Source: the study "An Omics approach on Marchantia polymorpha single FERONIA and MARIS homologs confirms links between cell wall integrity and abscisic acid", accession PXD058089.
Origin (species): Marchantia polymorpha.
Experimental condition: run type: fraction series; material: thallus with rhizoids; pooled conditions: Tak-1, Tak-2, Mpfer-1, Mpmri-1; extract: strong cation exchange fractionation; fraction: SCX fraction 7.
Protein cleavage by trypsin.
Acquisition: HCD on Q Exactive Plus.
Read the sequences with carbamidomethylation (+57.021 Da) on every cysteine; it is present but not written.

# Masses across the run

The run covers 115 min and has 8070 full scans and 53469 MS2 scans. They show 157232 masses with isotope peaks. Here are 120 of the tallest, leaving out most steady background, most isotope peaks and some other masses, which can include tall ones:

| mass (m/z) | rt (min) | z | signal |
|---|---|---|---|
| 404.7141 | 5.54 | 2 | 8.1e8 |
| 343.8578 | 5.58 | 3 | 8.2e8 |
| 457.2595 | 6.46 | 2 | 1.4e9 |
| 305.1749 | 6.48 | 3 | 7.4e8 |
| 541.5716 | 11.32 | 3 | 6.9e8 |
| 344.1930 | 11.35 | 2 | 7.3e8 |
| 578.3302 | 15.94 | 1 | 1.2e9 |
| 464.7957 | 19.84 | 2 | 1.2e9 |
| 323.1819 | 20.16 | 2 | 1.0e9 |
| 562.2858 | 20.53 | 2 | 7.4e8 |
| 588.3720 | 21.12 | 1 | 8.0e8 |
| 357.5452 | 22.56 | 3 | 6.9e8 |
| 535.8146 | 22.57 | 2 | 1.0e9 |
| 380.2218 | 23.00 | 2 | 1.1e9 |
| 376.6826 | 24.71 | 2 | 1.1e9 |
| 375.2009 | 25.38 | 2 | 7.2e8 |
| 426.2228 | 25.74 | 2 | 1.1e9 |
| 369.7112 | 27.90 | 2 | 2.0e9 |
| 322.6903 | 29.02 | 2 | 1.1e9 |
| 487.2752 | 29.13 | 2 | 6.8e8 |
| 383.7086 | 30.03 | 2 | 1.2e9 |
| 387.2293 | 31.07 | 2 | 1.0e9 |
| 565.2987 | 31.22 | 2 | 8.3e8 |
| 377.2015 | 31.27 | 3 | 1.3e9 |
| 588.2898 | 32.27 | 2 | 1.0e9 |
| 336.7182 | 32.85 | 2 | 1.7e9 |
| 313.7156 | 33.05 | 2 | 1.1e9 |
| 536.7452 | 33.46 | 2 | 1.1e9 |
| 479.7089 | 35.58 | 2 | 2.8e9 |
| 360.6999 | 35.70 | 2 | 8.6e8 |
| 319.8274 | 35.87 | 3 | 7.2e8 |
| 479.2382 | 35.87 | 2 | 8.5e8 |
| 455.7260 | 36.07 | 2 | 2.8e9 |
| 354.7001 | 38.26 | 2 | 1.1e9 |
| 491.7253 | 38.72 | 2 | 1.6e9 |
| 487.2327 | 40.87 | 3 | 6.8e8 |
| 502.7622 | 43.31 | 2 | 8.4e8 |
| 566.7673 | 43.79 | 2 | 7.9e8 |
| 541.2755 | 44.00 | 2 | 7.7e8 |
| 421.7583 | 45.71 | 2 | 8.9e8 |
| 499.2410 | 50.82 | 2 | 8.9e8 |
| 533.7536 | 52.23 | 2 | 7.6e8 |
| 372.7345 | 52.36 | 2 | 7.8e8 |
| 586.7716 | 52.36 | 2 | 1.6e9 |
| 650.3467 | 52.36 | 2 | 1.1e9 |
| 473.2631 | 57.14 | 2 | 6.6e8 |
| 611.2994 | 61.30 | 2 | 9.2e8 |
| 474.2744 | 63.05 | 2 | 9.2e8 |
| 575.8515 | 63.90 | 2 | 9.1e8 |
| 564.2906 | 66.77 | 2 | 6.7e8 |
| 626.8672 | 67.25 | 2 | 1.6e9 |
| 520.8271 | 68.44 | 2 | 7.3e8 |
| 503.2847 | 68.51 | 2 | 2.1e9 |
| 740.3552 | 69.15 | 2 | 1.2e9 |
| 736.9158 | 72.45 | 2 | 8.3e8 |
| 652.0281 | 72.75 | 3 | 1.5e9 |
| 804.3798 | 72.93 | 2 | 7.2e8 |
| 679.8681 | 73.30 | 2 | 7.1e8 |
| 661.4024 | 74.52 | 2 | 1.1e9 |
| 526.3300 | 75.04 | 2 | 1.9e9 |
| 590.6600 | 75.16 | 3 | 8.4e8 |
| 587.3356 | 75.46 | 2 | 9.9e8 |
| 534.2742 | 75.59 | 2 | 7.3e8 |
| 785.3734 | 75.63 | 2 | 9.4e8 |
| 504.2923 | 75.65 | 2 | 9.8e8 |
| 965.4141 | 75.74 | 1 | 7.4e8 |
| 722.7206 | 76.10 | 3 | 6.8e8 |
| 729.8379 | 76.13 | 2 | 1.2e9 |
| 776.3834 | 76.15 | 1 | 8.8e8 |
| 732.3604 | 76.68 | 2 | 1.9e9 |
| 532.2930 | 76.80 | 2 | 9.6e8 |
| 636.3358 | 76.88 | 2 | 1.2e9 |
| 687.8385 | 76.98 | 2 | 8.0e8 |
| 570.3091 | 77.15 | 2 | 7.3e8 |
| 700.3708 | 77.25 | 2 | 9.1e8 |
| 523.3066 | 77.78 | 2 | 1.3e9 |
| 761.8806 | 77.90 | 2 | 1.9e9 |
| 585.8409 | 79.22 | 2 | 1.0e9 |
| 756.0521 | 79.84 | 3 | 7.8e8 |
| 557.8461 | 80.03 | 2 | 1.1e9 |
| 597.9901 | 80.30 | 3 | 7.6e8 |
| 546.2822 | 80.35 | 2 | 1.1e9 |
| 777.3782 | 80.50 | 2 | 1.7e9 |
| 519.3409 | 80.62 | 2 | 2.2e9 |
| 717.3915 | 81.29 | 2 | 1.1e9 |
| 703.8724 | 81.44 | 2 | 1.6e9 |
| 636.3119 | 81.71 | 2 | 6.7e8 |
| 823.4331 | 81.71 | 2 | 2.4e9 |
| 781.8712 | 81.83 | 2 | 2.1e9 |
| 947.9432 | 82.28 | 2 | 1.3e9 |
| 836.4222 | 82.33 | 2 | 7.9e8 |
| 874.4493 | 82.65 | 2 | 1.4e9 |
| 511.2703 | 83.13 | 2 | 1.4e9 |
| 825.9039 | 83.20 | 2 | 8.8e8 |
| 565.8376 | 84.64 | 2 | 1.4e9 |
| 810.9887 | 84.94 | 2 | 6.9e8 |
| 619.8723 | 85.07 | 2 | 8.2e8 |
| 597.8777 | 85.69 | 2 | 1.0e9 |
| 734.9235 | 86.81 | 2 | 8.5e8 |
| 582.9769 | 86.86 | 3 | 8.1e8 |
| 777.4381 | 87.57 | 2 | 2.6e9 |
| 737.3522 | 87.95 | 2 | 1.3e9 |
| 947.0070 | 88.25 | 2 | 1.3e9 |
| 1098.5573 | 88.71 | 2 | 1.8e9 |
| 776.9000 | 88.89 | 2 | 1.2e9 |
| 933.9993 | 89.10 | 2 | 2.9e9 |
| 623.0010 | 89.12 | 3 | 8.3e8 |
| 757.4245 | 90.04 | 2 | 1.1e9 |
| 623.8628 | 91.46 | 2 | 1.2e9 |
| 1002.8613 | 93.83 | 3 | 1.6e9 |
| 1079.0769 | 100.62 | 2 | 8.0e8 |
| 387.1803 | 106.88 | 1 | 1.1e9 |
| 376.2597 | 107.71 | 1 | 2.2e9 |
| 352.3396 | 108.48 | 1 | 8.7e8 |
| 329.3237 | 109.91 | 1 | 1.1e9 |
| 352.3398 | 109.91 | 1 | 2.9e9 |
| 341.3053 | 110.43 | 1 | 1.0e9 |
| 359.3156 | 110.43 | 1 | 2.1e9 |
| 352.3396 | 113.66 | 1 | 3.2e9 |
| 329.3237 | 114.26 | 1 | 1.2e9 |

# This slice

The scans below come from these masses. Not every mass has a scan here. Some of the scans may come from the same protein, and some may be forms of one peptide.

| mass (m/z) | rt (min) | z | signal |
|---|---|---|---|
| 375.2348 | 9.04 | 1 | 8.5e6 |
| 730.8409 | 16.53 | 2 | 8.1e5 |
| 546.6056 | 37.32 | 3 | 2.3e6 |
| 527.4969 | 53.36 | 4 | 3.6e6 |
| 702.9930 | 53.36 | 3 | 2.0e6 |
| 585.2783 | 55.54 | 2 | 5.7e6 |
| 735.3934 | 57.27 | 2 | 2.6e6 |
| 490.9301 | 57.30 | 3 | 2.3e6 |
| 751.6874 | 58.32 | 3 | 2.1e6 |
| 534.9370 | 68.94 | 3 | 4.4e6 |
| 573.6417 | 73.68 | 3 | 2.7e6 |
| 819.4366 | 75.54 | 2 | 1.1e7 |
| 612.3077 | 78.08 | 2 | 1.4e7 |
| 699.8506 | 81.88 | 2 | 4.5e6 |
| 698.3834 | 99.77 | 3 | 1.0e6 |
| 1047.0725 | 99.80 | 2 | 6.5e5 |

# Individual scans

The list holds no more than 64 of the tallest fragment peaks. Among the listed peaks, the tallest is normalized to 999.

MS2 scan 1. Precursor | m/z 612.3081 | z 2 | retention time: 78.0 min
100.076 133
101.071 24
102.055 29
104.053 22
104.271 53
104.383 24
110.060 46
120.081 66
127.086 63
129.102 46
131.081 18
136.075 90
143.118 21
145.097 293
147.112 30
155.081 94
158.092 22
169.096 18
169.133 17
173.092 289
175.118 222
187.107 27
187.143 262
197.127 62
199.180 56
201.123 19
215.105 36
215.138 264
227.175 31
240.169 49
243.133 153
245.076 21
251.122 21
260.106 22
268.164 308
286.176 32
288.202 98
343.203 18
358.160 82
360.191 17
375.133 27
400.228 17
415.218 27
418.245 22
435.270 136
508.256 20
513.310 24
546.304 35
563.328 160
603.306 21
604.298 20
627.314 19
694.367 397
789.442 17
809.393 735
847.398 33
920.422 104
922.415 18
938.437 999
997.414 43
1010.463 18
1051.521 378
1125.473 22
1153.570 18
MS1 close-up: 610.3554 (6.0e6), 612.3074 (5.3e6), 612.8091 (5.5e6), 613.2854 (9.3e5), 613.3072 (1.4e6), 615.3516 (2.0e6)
Interpretation: ATIEDMQFLR (99%)
From: Prefoldin subunit 3 (AXG93_517s1130, A0A176VI30)
Fragment annotation: 101.07 immonium Q | 102.06 immonium E | 104.05 immonium M | 120.08 immonium F | 145.10 a2 | 155.08 b2-H2O | 158.09 y1-NH3 | 173.09 b2 | 175.12 y1 | 187.14 internal TI-CO | 197.13 internal TI-H2O | 215.14 internal TI | 243.13 internal IE | 245.08 internal ED | 260.11 internal MQ | 268.16 b3-H2O | 286.18 b3 | 288.20 y2 | 358.16 internal IED | 375.13 internal DMQ | 415.22 b4 | 418.25 y3-NH3 | 435.27 y3 | 546.30 y4-NH3 | 563.33 y4 | 603.31 parent-H2O(2+) | 694.37 y5 | 809.39 y6 | 920.42 y7-H2O | 938.44 y7 | 1051.52 y8

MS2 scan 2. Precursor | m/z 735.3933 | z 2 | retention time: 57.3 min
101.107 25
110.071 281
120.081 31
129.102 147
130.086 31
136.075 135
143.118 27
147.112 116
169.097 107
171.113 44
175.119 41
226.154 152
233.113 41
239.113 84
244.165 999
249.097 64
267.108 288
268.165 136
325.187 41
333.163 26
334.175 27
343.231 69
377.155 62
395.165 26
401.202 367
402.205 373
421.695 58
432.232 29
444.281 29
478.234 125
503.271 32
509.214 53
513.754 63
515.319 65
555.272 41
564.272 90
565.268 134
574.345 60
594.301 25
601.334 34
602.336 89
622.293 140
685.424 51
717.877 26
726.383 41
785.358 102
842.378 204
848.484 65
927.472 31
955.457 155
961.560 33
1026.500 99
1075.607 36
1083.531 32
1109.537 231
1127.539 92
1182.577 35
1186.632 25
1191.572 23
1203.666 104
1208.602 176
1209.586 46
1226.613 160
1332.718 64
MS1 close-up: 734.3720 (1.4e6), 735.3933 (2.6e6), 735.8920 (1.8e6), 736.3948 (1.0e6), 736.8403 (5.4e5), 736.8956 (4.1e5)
Interpretation: HEQNLYGIATVPK (99%)
From: Metallo-beta-lactamase domain-containing protein (AXG93_1544s1100, A0A176VQA1)
Fragment annotation: 101.11 immonium K | 110.07 immonium H | 129.10 y1-H2O | 130.09 y1-NH3 | 136.08 immonium Y | 143.12 internal GI-CO | 147.11 y1 | 171.11 internal GI | 226.15 y2-H2O | 239.11 a2 | 244.17 y2 | 249.10 b2-H2O | 267.11 b2 | 334.18 internal LYG | 343.23 y3 | 377.16 b3-H2O | 395.17 b3 | 421.70 b7(2+) | 444.28 y4 | 478.23 b8(2+) | 509.21 b4 | 513.75 b9(2+) | 515.32 y5 | 555.27 b10-H2O(2+) | 564.27 b10(2+) | 594.30 a5 | 602.34 y11(2+) | 622.29 b5 | 685.42 y7 | 726.38 parent-H2O(2+) | 785.36 b6 | 842.38 b7 | 848.48 y8 | 955.46 b8 | 961.56 y9 | 1026.50 b9 | 1075.61 y10 | 1109.54 b10-H2O | 1127.54 b10 | 1186.63 y11-NH3 | 1203.67 y11 | 1208.60 b11-H2O | 1209.59 b11-NH3 | 1226.61 b11 | 1332.72 y12

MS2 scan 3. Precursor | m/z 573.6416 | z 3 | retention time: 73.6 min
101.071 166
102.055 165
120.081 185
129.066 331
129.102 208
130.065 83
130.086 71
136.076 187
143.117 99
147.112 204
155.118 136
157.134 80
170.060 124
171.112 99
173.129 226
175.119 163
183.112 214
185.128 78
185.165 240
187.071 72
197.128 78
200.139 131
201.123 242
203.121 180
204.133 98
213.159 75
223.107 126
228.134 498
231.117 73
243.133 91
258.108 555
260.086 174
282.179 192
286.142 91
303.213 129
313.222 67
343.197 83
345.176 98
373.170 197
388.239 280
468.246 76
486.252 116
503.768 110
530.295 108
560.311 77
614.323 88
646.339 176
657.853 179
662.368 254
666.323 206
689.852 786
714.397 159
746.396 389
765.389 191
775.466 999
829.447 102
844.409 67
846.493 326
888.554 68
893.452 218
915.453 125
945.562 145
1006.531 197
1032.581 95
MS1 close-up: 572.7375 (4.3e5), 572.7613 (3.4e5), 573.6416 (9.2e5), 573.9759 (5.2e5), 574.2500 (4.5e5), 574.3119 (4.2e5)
Interpretation: GAVISGDILQVTM[Oxidation]DRK (99%)
From: Metallo-beta-lactamase domain-containing protein (AXG93_1544s1100, A0A176VQA1)
Fragment annotation: 101.07 a2 | 129.07 b2 | 129.10 y1-H2O | 130.09 y1-NH3 | 147.11 y1 | 200.14 a3 | 228.13 b3 | 260.09 internal SGD | 286.14 internal GDI | 303.21 y2 | 373.17 internal ISGD | 503.77 y8(2+) | 560.31 y9(2+) | 646.34 y11(2+) | 657.85 y12-CH4SO(2+) | 666.32 y5 | 689.85 y12(2+) | 746.40 y13(2+) | 765.39 y6 | 829.45 y7-CH4SO | 893.45 y7 | 1006.53 y8
Likely co-fragmented peptide: LSVAITEITAK (2+, m/z 573.34): 201.12 b2 | 662.37 y6 | 714.40 b7 | 846.49 y8 | 945.56 y9

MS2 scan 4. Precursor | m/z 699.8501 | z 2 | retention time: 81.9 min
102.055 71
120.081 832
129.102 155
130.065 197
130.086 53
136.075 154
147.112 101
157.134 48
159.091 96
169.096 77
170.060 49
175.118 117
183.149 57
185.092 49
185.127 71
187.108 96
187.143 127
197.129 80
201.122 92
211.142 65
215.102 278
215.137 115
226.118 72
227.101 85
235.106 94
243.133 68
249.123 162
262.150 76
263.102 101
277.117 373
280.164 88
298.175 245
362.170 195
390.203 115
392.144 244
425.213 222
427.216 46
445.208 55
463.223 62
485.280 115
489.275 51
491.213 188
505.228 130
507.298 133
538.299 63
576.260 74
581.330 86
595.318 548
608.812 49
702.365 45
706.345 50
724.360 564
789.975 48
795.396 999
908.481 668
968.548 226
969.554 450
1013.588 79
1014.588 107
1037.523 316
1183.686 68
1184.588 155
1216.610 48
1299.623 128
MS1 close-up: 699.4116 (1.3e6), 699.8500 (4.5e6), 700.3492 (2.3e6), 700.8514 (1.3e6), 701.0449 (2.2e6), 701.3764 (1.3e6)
Interpretation: VDFELAEGIYSR (99%)
From: Prefoldin subunit 3 (AXG93_517s1130, A0A176VI30)
Fragment annotation: 102.06 immonium E | 120.08 immonium F | 136.08 immonium Y | 157.13 internal LA-CO | 175.12 y1 | 185.13 internal LA | 187.11 a2 | 215.10 b2 | 215.14 internal EL-CO | 235.11 internal DF-CO | 243.13 internal EL | 249.12 internal FE-CO | 262.15 y2 | 263.10 internal DF | 277.12 internal FE | 362.17 b3 | 390.20 internal FEL | 392.14 internal DFE | 425.21 y3 | 491.21 b4 | 505.23 internal DFEL | 538.30 y4 | 595.32 y5 | 706.35 y6-H2O | 724.36 y6 | 795.40 y7 | 908.48 y8 | 1037.52 y9 | 1184.59 y10 | 1299.62 y11

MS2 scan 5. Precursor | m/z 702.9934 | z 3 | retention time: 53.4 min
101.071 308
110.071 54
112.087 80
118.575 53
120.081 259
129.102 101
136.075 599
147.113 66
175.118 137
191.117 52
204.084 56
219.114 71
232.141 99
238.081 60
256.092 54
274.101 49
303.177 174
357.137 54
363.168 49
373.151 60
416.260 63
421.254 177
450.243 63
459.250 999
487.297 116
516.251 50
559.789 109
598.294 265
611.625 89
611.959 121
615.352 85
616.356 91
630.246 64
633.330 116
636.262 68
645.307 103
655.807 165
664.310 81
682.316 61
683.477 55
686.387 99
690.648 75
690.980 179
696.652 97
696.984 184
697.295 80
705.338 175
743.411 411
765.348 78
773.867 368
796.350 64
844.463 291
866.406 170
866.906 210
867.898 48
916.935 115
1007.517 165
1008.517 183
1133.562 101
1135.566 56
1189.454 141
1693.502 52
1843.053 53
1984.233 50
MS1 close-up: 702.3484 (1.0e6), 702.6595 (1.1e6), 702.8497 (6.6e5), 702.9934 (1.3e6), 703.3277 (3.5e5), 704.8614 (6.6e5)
Interpretation: DGTTGQHVDYDQRPDVFR at M+1 (99%)
From: non-specific serine/threonine protein kinase (AXG93_4697s1000, A0A176VNG9)
Fragment annotation: 101.07 immonium Q | 110.07 immonium H | 112.09 immonium R-NH3 | 120.08 immonium F | 136.08 immonium Y | 175.12 y1 | 256.09 b3-H2O | 274.10 b3 | 357.14 b4-H2O | 421.25 y3 | 450.24 y7-H2O(2+) | 459.25 y7(2+) | 598.29 y9(2+) | 611.63 y15(3+) | 611.96 y15(3+) M+1 | 633.33 y5 | 645.31 y16(3+) | 655.81 y10(2+) | 664.31 y17(3+) | 696.65 parent-H2O(3+) | 696.98 parent-NH3(3+) | 697.30 b7 | 705.34 y11(2+) | 765.35 y12-NH3(2+) | 773.87 y12(2+) | 796.35 b8 | 866.41 y14(2+) | 866.91 y14(2+) M+1 | 916.94 y15(2+) | 1189.45 b11

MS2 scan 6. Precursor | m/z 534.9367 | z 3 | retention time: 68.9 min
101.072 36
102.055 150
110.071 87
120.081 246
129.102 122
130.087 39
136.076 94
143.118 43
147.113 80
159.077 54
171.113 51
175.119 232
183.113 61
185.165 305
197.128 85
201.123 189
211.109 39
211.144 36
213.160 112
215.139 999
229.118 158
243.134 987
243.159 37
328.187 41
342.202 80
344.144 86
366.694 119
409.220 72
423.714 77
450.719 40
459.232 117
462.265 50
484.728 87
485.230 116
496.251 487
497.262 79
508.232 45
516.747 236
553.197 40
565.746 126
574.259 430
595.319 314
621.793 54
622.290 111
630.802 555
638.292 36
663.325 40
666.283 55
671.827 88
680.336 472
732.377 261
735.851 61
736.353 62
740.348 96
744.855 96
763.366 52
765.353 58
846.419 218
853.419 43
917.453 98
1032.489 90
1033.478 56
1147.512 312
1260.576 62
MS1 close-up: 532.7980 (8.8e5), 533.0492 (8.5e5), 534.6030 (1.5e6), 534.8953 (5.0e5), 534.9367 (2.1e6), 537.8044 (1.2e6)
Interpretation: LEVLDDANHVSSFR at M+1 (99%)
From: Uncharacterized protein (MARPO_0030s0080, A0A2R6X8C9)
Fragment annotation: 102.06 immonium E | 110.07 immonium H | 120.08 immonium F | 175.12 y1 | 185.17 internal VL-CO | 201.12 internal EV-CO | 211.11 internal EV-H2O | 213.16 internal VL | 215.14 a2 | 229.12 internal EV | 243.13 b2 | 328.19 internal VLD | 342.20 b3 | 344.14 internal LDD | 366.69 y6(2+) | 409.22 y3 | 423.71 y7(2+) | 450.72 y8-NH3(2+) | 459.23 y8(2+) | 496.25 y4 | 508.23 y9-NH3(2+) | 516.75 y9(2+) | 565.75 y10-NH3(2+) | 574.26 y10(2+) | 595.32 y5 | 621.79 y11-H2O(2+) | 622.29 y11-NH3(2+) | 630.80 y11(2+) | 671.83 y12-NH3(2+) | 680.34 y12(2+) | 732.38 y6 | 735.85 y13-H2O(2+) | 736.35 y13-H2O(2+) M+1 | 744.86 y13(2+) | 846.42 y7 | 917.45 y8 | 1032.49 y9 | 1147.51 y10

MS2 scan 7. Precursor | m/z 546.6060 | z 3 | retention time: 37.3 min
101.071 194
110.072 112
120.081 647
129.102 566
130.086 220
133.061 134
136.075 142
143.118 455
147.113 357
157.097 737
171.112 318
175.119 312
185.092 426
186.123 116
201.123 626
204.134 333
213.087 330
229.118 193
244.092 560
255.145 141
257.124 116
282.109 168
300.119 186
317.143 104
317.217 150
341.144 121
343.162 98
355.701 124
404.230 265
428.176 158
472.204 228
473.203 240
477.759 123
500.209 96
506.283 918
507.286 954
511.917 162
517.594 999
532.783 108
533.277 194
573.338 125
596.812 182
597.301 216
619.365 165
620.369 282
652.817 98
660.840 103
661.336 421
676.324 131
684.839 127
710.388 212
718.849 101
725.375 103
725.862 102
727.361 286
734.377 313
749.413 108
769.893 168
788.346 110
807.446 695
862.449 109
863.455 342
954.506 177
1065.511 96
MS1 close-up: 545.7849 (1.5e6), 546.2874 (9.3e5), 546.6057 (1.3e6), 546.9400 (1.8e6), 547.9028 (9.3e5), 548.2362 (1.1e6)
Interpretation: SPDQQQFPHQQLGK (99%)
From: PCI domain-containing protein (AXG93_4510s1190, A0A176WFD2)
Fragment annotation: 101.07 immonium Q | 110.07 immonium H | 120.08 immonium F | 129.10 y1-H2O | 130.09 y1-NH3 | 147.11 y1 | 157.10 a2 | 185.09 b2 | 186.12 y2-H2O | 204.13 y2 | 282.11 b3-H2O | 300.12 b3 | 317.22 y3 | 341.14 internal PDQ | 355.70 y6(2+) | 404.23 y7(2+) | 428.18 b4 | 477.76 y8(2+) | 500.21 internal DQQQ | 517.59 y13(3+) | 533.28 y9-NH3(2+) | 573.34 y5 | 597.30 y10-NH3(2+) | 661.34 y11-NH3(2+) | 710.39 y6 | 718.85 y12-NH3(2+) | 727.36 y12(2+) | 807.45 y7 | 954.51 y8
Likely co-fragmented peptide: DINELPPHR (2+, m/z 545.78): 175.12 y1 | 229.12 b2 | 343.16 b3 | 472.20 b4 | 506.28 y4 | 619.37 y5 | 862.45 y7

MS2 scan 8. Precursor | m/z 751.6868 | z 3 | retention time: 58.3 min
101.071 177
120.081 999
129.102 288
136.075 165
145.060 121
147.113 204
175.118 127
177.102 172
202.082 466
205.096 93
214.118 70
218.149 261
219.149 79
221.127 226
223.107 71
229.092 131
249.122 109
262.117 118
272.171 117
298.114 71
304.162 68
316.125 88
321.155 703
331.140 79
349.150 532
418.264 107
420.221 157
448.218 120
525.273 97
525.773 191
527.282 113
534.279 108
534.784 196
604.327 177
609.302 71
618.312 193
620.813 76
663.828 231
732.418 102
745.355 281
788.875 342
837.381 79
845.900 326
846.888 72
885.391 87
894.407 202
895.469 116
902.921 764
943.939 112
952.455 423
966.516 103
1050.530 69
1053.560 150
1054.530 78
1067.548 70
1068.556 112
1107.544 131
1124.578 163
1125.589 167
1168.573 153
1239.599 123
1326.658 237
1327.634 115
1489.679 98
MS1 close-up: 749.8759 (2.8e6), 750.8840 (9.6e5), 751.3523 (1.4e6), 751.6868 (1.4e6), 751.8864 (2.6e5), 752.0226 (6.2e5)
Interpretation: SGGFVNNSYSADSAYKGESIAK at M+1 (99%)
From: Inositol polyphosphate-related phosphatase domain-containing protein (Mp_3g07380, A0AAF6AYC0)
Fragment annotation: 120.08 immonium F | 129.10 y1-H2O | 136.08 immonium Y | 145.06 b2 | 147.11 y1 | 177.10 internal GF-CO | 202.08 b3 | 205.10 internal GF | 214.12 internal VN | 218.15 y2 | 229.09 internal NN | 262.12 internal GGF | 298.11 internal NNS-H2O | 316.13 internal NNS | 321.16 a4 | 331.14 b4-H2O | 349.15 b4 | 418.26 y4 | 420.22 a5 | 448.22 b5 | 527.28 y10(2+) | 604.33 y6 | 663.83 y13(2+) | 732.42 y7 | 745.36 y14(2+) | 788.88 y15(2+) | 837.38 y16-NH3(2+) | 845.90 y16(2+) | 894.41 y17-NH3(2+) | 902.92 y17(2+) | 943.94 y18-NH3(2+) | 952.46 y18(2+) | 966.52 y9 | 1053.56 y10 | 1168.57 y11 | 1326.66 y13

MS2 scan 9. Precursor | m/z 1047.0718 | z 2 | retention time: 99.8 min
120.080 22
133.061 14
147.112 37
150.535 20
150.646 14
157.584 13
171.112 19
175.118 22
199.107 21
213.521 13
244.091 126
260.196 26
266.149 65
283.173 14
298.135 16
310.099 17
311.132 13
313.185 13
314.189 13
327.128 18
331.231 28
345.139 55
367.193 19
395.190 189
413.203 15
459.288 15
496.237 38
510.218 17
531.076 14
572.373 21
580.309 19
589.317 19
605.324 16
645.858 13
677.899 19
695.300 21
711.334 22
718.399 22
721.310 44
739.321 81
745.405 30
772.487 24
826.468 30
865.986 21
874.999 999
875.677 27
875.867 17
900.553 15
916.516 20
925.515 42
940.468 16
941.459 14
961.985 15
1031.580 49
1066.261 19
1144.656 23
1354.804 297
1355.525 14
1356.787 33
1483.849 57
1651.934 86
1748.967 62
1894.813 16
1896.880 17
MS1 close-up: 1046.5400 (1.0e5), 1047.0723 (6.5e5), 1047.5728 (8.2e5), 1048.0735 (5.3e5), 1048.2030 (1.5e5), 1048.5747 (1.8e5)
Interpretation: DQTPPAEPLIMQSLLQALK (99%)
From: DUF7148 domain-containing protein (AXG93_2423s1330, A0A176VNR8)
Fragment annotation: 147.11 y1 | 171.11 internal TP-CO | 199.11 internal TP | 244.09 b2 | 260.20 y2 | 266.15 internal PPA | 313.19 internal LQA | 327.13 b3-H2O | 331.23 y3 | 345.14 b3 | 367.19 internal TPPA | 395.19 internal PPAE | 459.29 y4 | 572.37 y5 | 605.32 internal PPAEPL | 677.90 y12(2+) | 721.31 b7-H2O | 739.32 b7 | 772.49 y7 | 826.47 y15(2+) | 865.99 y16-H2O(2+) | 875.00 y16(2+) | 900.55 y8 | 916.52 y17-H2O(2+) | 925.52 y17(2+) | 1031.58 y9 | 1144.66 y10 | 1354.80 y12 | 1483.85 y13 | 1651.93 y15 | 1748.97 y16

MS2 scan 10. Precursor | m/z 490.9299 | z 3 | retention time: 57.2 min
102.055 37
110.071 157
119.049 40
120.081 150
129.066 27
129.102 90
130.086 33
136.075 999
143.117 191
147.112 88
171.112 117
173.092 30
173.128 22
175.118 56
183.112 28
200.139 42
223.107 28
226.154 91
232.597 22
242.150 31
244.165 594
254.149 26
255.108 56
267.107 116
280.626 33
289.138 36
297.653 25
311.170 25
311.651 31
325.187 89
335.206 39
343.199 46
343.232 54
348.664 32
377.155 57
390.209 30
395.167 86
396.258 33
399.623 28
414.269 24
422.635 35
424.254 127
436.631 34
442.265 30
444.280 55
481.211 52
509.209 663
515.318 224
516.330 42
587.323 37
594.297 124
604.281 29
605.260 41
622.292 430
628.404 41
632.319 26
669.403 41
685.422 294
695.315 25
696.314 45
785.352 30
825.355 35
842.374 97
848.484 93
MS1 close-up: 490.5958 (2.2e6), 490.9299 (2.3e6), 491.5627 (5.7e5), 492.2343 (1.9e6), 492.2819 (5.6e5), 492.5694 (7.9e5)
Interpretation: HEQNLYGIATVPK at M+1 (99%)
From: Metallo-beta-lactamase domain-containing protein (AXG93_1544s1100, A0A176VQA1)
Fragment annotation: 102.06 immonium E | 110.07 immonium H | 129.10 y1-H2O | 130.09 y1-NH3 | 136.08 immonium Y | 143.12 internal GI-CO | 147.11 y1 | 171.11 internal GI | 173.09 internal AT | 226.15 y2-H2O | 242.15 internal GIA | 244.17 y2 | 255.11 b4(2+) | 267.11 b2 | 311.65 b5(2+) | 343.20 internal GIAT | 343.23 y3 | 377.16 b3-H2O | 395.17 b3 | 444.28 y4 | 481.21 a4 | 509.21 b4 | 515.32 y5 | 594.30 a5 | 604.28 b5-H2O | 605.26 b5-NH3 | 622.29 b5 | 628.40 y6 | 685.42 y7 | 785.35 b6 | 825.36 b7-NH3 | 842.37 b7 | 848.48 y8

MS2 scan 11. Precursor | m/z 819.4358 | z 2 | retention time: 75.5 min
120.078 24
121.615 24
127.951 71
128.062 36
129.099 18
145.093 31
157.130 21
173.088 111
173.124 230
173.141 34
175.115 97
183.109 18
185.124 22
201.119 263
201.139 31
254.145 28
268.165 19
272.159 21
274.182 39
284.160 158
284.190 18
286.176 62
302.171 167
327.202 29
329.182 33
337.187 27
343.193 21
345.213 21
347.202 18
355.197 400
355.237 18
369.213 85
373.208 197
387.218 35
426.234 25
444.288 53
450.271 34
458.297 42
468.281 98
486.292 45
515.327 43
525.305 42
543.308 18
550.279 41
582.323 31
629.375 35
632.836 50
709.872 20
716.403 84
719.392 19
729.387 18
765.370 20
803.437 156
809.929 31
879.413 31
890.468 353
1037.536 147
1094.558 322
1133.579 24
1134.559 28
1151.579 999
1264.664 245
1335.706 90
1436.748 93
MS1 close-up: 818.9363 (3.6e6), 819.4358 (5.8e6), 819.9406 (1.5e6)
Interpretation: TVTALGGFSSSNAGLVR at M+1 (99%)
From: Germin-like protein (AXG93_2931s1030, A0A176VWY8)
Fragment annotation: 268.17 internal TAL-H2O | 272.16 internal VTA | 284.16 b3-H2O | 286.18 internal TAL | 302.17 b3 | 345.21 a4 | 355.20 b4-H2O | 373.21 b4 | 444.29 y4 | 458.30 a5 | 468.28 b5-H2O | 486.29 b5 | 515.33 y5 | 525.31 b6-H2O | 543.31 b6 | 582.32 b7-H2O | 629.38 y6 | 632.84 y13(2+) | 709.87 y15-H2O(2+) | 716.40 y7 | 729.39 b8-H2O | 803.44 y8 | 809.93 parent-H2O(2+) | 890.47 y9 | 1037.54 y10 | 1094.56 y11 | 1133.58 y12-H2O | 1134.56 y12-NH3 | 1151.58 y12 | 1264.66 y13 | 1335.71 y14 | 1436.75 y15

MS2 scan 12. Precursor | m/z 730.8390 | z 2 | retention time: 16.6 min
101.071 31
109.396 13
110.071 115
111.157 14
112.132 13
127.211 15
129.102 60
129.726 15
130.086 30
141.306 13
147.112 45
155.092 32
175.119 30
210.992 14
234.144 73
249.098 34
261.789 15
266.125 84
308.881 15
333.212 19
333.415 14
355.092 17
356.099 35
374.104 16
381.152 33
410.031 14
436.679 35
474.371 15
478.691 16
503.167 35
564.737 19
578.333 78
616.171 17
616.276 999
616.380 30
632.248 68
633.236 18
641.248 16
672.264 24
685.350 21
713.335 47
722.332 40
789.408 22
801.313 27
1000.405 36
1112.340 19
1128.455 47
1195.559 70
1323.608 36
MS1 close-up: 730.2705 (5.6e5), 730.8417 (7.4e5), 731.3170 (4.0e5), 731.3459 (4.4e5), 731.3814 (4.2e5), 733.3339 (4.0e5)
Interpretation: HQDQYEAQQVSK (99%)
From: PCI domain-containing protein (AXG93_4510s1190, A0A176WFD2)
Fragment annotation: 101.07 immonium Q | 110.07 immonium H | 129.10 y1-H2O | 130.09 y1-NH3 | 147.11 y1 | 234.14 y2 | 249.10 b2-NH3 | 266.13 b2 | 333.21 y3 | 381.15 b3 | 436.68 b7(2+) | 564.74 b9(2+) | 672.26 b5 | 722.33 parent-NH3(2+) | 789.41 y7 | 801.31 b6 | 1000.41 b8 | 1128.46 b9 | 1195.56 y10 | 1323.61 y11

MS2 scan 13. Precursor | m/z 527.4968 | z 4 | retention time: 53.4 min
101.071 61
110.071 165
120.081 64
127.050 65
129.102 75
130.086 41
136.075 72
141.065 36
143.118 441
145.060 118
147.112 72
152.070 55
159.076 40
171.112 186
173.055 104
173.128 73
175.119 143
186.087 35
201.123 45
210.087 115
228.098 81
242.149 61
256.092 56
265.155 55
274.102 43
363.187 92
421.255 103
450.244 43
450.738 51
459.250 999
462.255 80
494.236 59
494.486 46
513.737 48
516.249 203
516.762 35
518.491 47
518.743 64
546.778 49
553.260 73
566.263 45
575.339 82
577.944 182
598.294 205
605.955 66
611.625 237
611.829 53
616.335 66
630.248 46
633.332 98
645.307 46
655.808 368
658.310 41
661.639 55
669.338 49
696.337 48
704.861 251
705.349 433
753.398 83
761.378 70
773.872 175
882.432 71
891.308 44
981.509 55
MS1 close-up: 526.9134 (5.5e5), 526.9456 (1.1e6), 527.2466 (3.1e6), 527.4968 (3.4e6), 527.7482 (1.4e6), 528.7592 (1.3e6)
Interpretation: DGTTGQHVDYDQRPDVFR at M+1 (99%)
From: non-specific serine/threonine protein kinase (AXG93_4697s1000, A0A176VNG9)
Fragment annotation: 101.07 immonium Q | 110.07 immonium H | 120.08 immonium F | 136.08 immonium Y | 141.07 internal GT-H2O | 145.06 a2 | 159.08 internal GT | 173.06 b2 | 175.12 y1 | 186.09 internal GQ | 256.09 b3-H2O | 274.10 b3 | 421.26 y3 | 450.24 y7-H2O(2+) | 450.74 y7-NH3(2+) | 459.25 y7(2+) | 516.25 y12(3+) | 516.76 y8(2+) | 577.94 y14(3+) | 598.29 y9(2+) | 611.63 y15(3+) | 633.33 y5 | 645.31 y16(3+) | 655.81 y10(2+) | 696.34 y11-H2O(2+) | 773.87 y12(2+)

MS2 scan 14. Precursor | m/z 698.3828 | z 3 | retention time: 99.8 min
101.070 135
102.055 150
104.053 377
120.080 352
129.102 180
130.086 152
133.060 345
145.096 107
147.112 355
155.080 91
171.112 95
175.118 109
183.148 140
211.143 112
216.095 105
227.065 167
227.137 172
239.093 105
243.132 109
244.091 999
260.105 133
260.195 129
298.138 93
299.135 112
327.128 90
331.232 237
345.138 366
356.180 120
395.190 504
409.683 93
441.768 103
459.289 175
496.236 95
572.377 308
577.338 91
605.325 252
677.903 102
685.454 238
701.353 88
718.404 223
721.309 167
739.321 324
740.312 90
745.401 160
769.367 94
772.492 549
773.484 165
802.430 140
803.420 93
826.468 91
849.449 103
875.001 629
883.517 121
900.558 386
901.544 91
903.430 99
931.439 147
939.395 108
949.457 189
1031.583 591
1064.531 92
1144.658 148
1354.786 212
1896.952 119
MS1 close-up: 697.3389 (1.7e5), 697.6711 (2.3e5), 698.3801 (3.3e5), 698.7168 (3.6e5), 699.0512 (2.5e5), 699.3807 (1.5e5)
Same neutral mass as scan 9, in a different charge state and at about the same time. Shared peaks include that scan's y7, y8, y9, y10, y12, y12(2+), y15(2+) and y16(2+).
Interpretation: DQTPPAEPLIMQSLLQALK (99%)
From: DUF7148 domain-containing protein (AXG93_2423s1330, A0A176VNR8)
Fragment annotation: 101.07 immonium Q | 102.06 immonium E | 104.05 immonium M | 129.10 y1-H2O | 130.09 y1-NH3 | 147.11 y1 | 183.15 internal PL-CO | 211.14 internal PL | 216.10 a2 | 227.07 b2-NH3 | 244.09 b2 | 260.11 internal MQ | 260.20 y2 | 298.14 internal PAE | 327.13 b3-H2O | 331.23 y3 | 345.14 b3 | 395.19 internal PPAE | 441.77 y8-H2O(2+) | 459.29 y4 | 572.38 y5 | 605.33 internal PPAEPL | 677.90 y12(2+) | 685.45 y6 | 721.31 b7-H2O | 739.32 b7 | 772.49 y7 | 826.47 y15(2+) | 875.00 y16(2+) | 883.52 y8-NH3 | 900.56 y8 | 931.44 b9-H2O | 949.46 b9 | 1031.58 y9 | 1144.66 y10 | 1354.79 y12

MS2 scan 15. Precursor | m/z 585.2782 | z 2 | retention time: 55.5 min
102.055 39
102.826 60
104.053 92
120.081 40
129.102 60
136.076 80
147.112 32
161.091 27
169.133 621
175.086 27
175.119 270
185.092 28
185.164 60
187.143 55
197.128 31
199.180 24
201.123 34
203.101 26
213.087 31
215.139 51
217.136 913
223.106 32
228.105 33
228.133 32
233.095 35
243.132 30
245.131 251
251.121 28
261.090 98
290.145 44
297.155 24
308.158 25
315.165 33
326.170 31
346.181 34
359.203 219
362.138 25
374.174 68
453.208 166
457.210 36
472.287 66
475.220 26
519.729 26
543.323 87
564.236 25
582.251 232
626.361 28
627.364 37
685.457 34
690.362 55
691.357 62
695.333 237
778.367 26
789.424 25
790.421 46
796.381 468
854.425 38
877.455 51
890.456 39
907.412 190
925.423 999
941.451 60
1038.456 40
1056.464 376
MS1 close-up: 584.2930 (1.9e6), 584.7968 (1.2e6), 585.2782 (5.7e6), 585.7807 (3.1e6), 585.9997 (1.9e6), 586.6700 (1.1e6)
Interpretation: IMETLEYDR (99%)
From: Metallo-beta-lactamase domain-containing protein (AXG93_1544s1100, A0A176VQA1)
Fragment annotation: 102.06 immonium E | 104.05 immonium M | 136.08 immonium Y | 175.12 y1 | 187.14 internal TL-CO | 197.13 internal TL-H2O | 215.14 internal TL | 217.14 a2 | 233.10 internal ME-CO | 243.13 internal LE | 245.13 b2 | 261.09 internal ME | 290.15 y2 | 346.18 a3 | 362.14 internal MET | 374.17 b3 | 453.21 y3 | 457.21 b4-H2O | 475.22 b4 | 519.73 y8-H2O(2+) | 564.24 y4-H2O | 582.25 y4 | 695.33 y5 | 778.37 y6-H2O | 796.38 y6 | 907.41 y7-H2O | 925.42 y7 | 1038.46 y8-H2O | 1056.46 y8

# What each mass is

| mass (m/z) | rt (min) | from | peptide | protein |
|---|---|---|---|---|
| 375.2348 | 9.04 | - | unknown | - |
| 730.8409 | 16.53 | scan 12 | HQDQYEAQQVSK | PCI domain-containing protein (A0A176WFD2) |
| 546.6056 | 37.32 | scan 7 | SPDQQQFPHQQLGK | PCI domain-containing protein (A0A176WFD2) |
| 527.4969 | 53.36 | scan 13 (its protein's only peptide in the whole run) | DGTTGQHVDYDQRPDVFR at M+1 | non-specific serine/threonine protein kinase (A0A176VNG9) (rests on one peptide) |
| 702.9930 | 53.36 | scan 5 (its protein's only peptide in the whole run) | DGTTGQHVDYDQRPDVFR at M+1 | non-specific serine/threonine protein kinase (A0A176VNG9) (rests on one peptide) |
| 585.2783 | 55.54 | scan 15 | IMETLEYDR | Metallo-beta-lactamase domain-containing protein (A0A176VQA1) |
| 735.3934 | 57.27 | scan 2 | HEQNLYGIATVPK | Metallo-beta-lactamase domain-containing protein (A0A176VQA1) |
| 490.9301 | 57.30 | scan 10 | HEQNLYGIATVPK at M+1 | Metallo-beta-lactamase domain-containing protein (A0A176VQA1) |
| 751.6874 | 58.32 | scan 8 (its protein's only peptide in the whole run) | SGGFVNNSYSADSAYKGESIAK at M+1 | Inositol polyphosphate-related phosphatase domain-containing protein (A0AAF6AYC0) (rests on one peptide) |
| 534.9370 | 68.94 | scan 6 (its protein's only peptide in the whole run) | LEVLDDANHVSSFR at M+1 | Uncharacterized protein (A0A2R6X8C9) (rests on one peptide) |
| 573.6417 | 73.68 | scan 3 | GAVISGDILQVTM[Oxidation]DRK | Metallo-beta-lactamase domain-containing protein (A0A176VQA1) |
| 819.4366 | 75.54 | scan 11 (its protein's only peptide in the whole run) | TVTALGGFSSSNAGLVR at M+1 | Germin-like protein (A0A176VWY8) (rests on one peptide) |
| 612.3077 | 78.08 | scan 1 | ATIEDMQFLR | Prefoldin subunit 3 (A0A176VI30) |
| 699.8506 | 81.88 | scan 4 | VDFELAEGIYSR | Prefoldin subunit 3 (A0A176VI30) |
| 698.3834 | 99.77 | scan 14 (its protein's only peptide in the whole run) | DQTPPAEPLIMQSLLQALK | DUF7148 domain-containing protein (A0A176VNR8) (rests on one peptide) |
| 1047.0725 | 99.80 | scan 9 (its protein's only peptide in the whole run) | DQTPPAEPLIMQSLLQALK | DUF7148 domain-containing protein (A0A176VNR8) (rests on one peptide) |

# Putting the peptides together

- Scans 1 and 4: 2 peptides of Prefoldin subunit 3 (AXG93_517s1130, A0A176VI30). These scans cover residues 90-101 and 144-153 of its 187 residues.
- Scans 2, 3, 10 and 15: 3 peptides of Metallo-beta-lactamase domain-containing protein (AXG93_1544s1100, A0A176VQA1). These scans cover residues 66-78, 199-214 and 239-247 of its 283 residues.
- Scans 7 and 12: 2 peptides of PCI domain-containing protein (AXG93_4510s1190, A0A176WFD2). These scans cover residues 172-185 and 316-327 of its 1715 residues.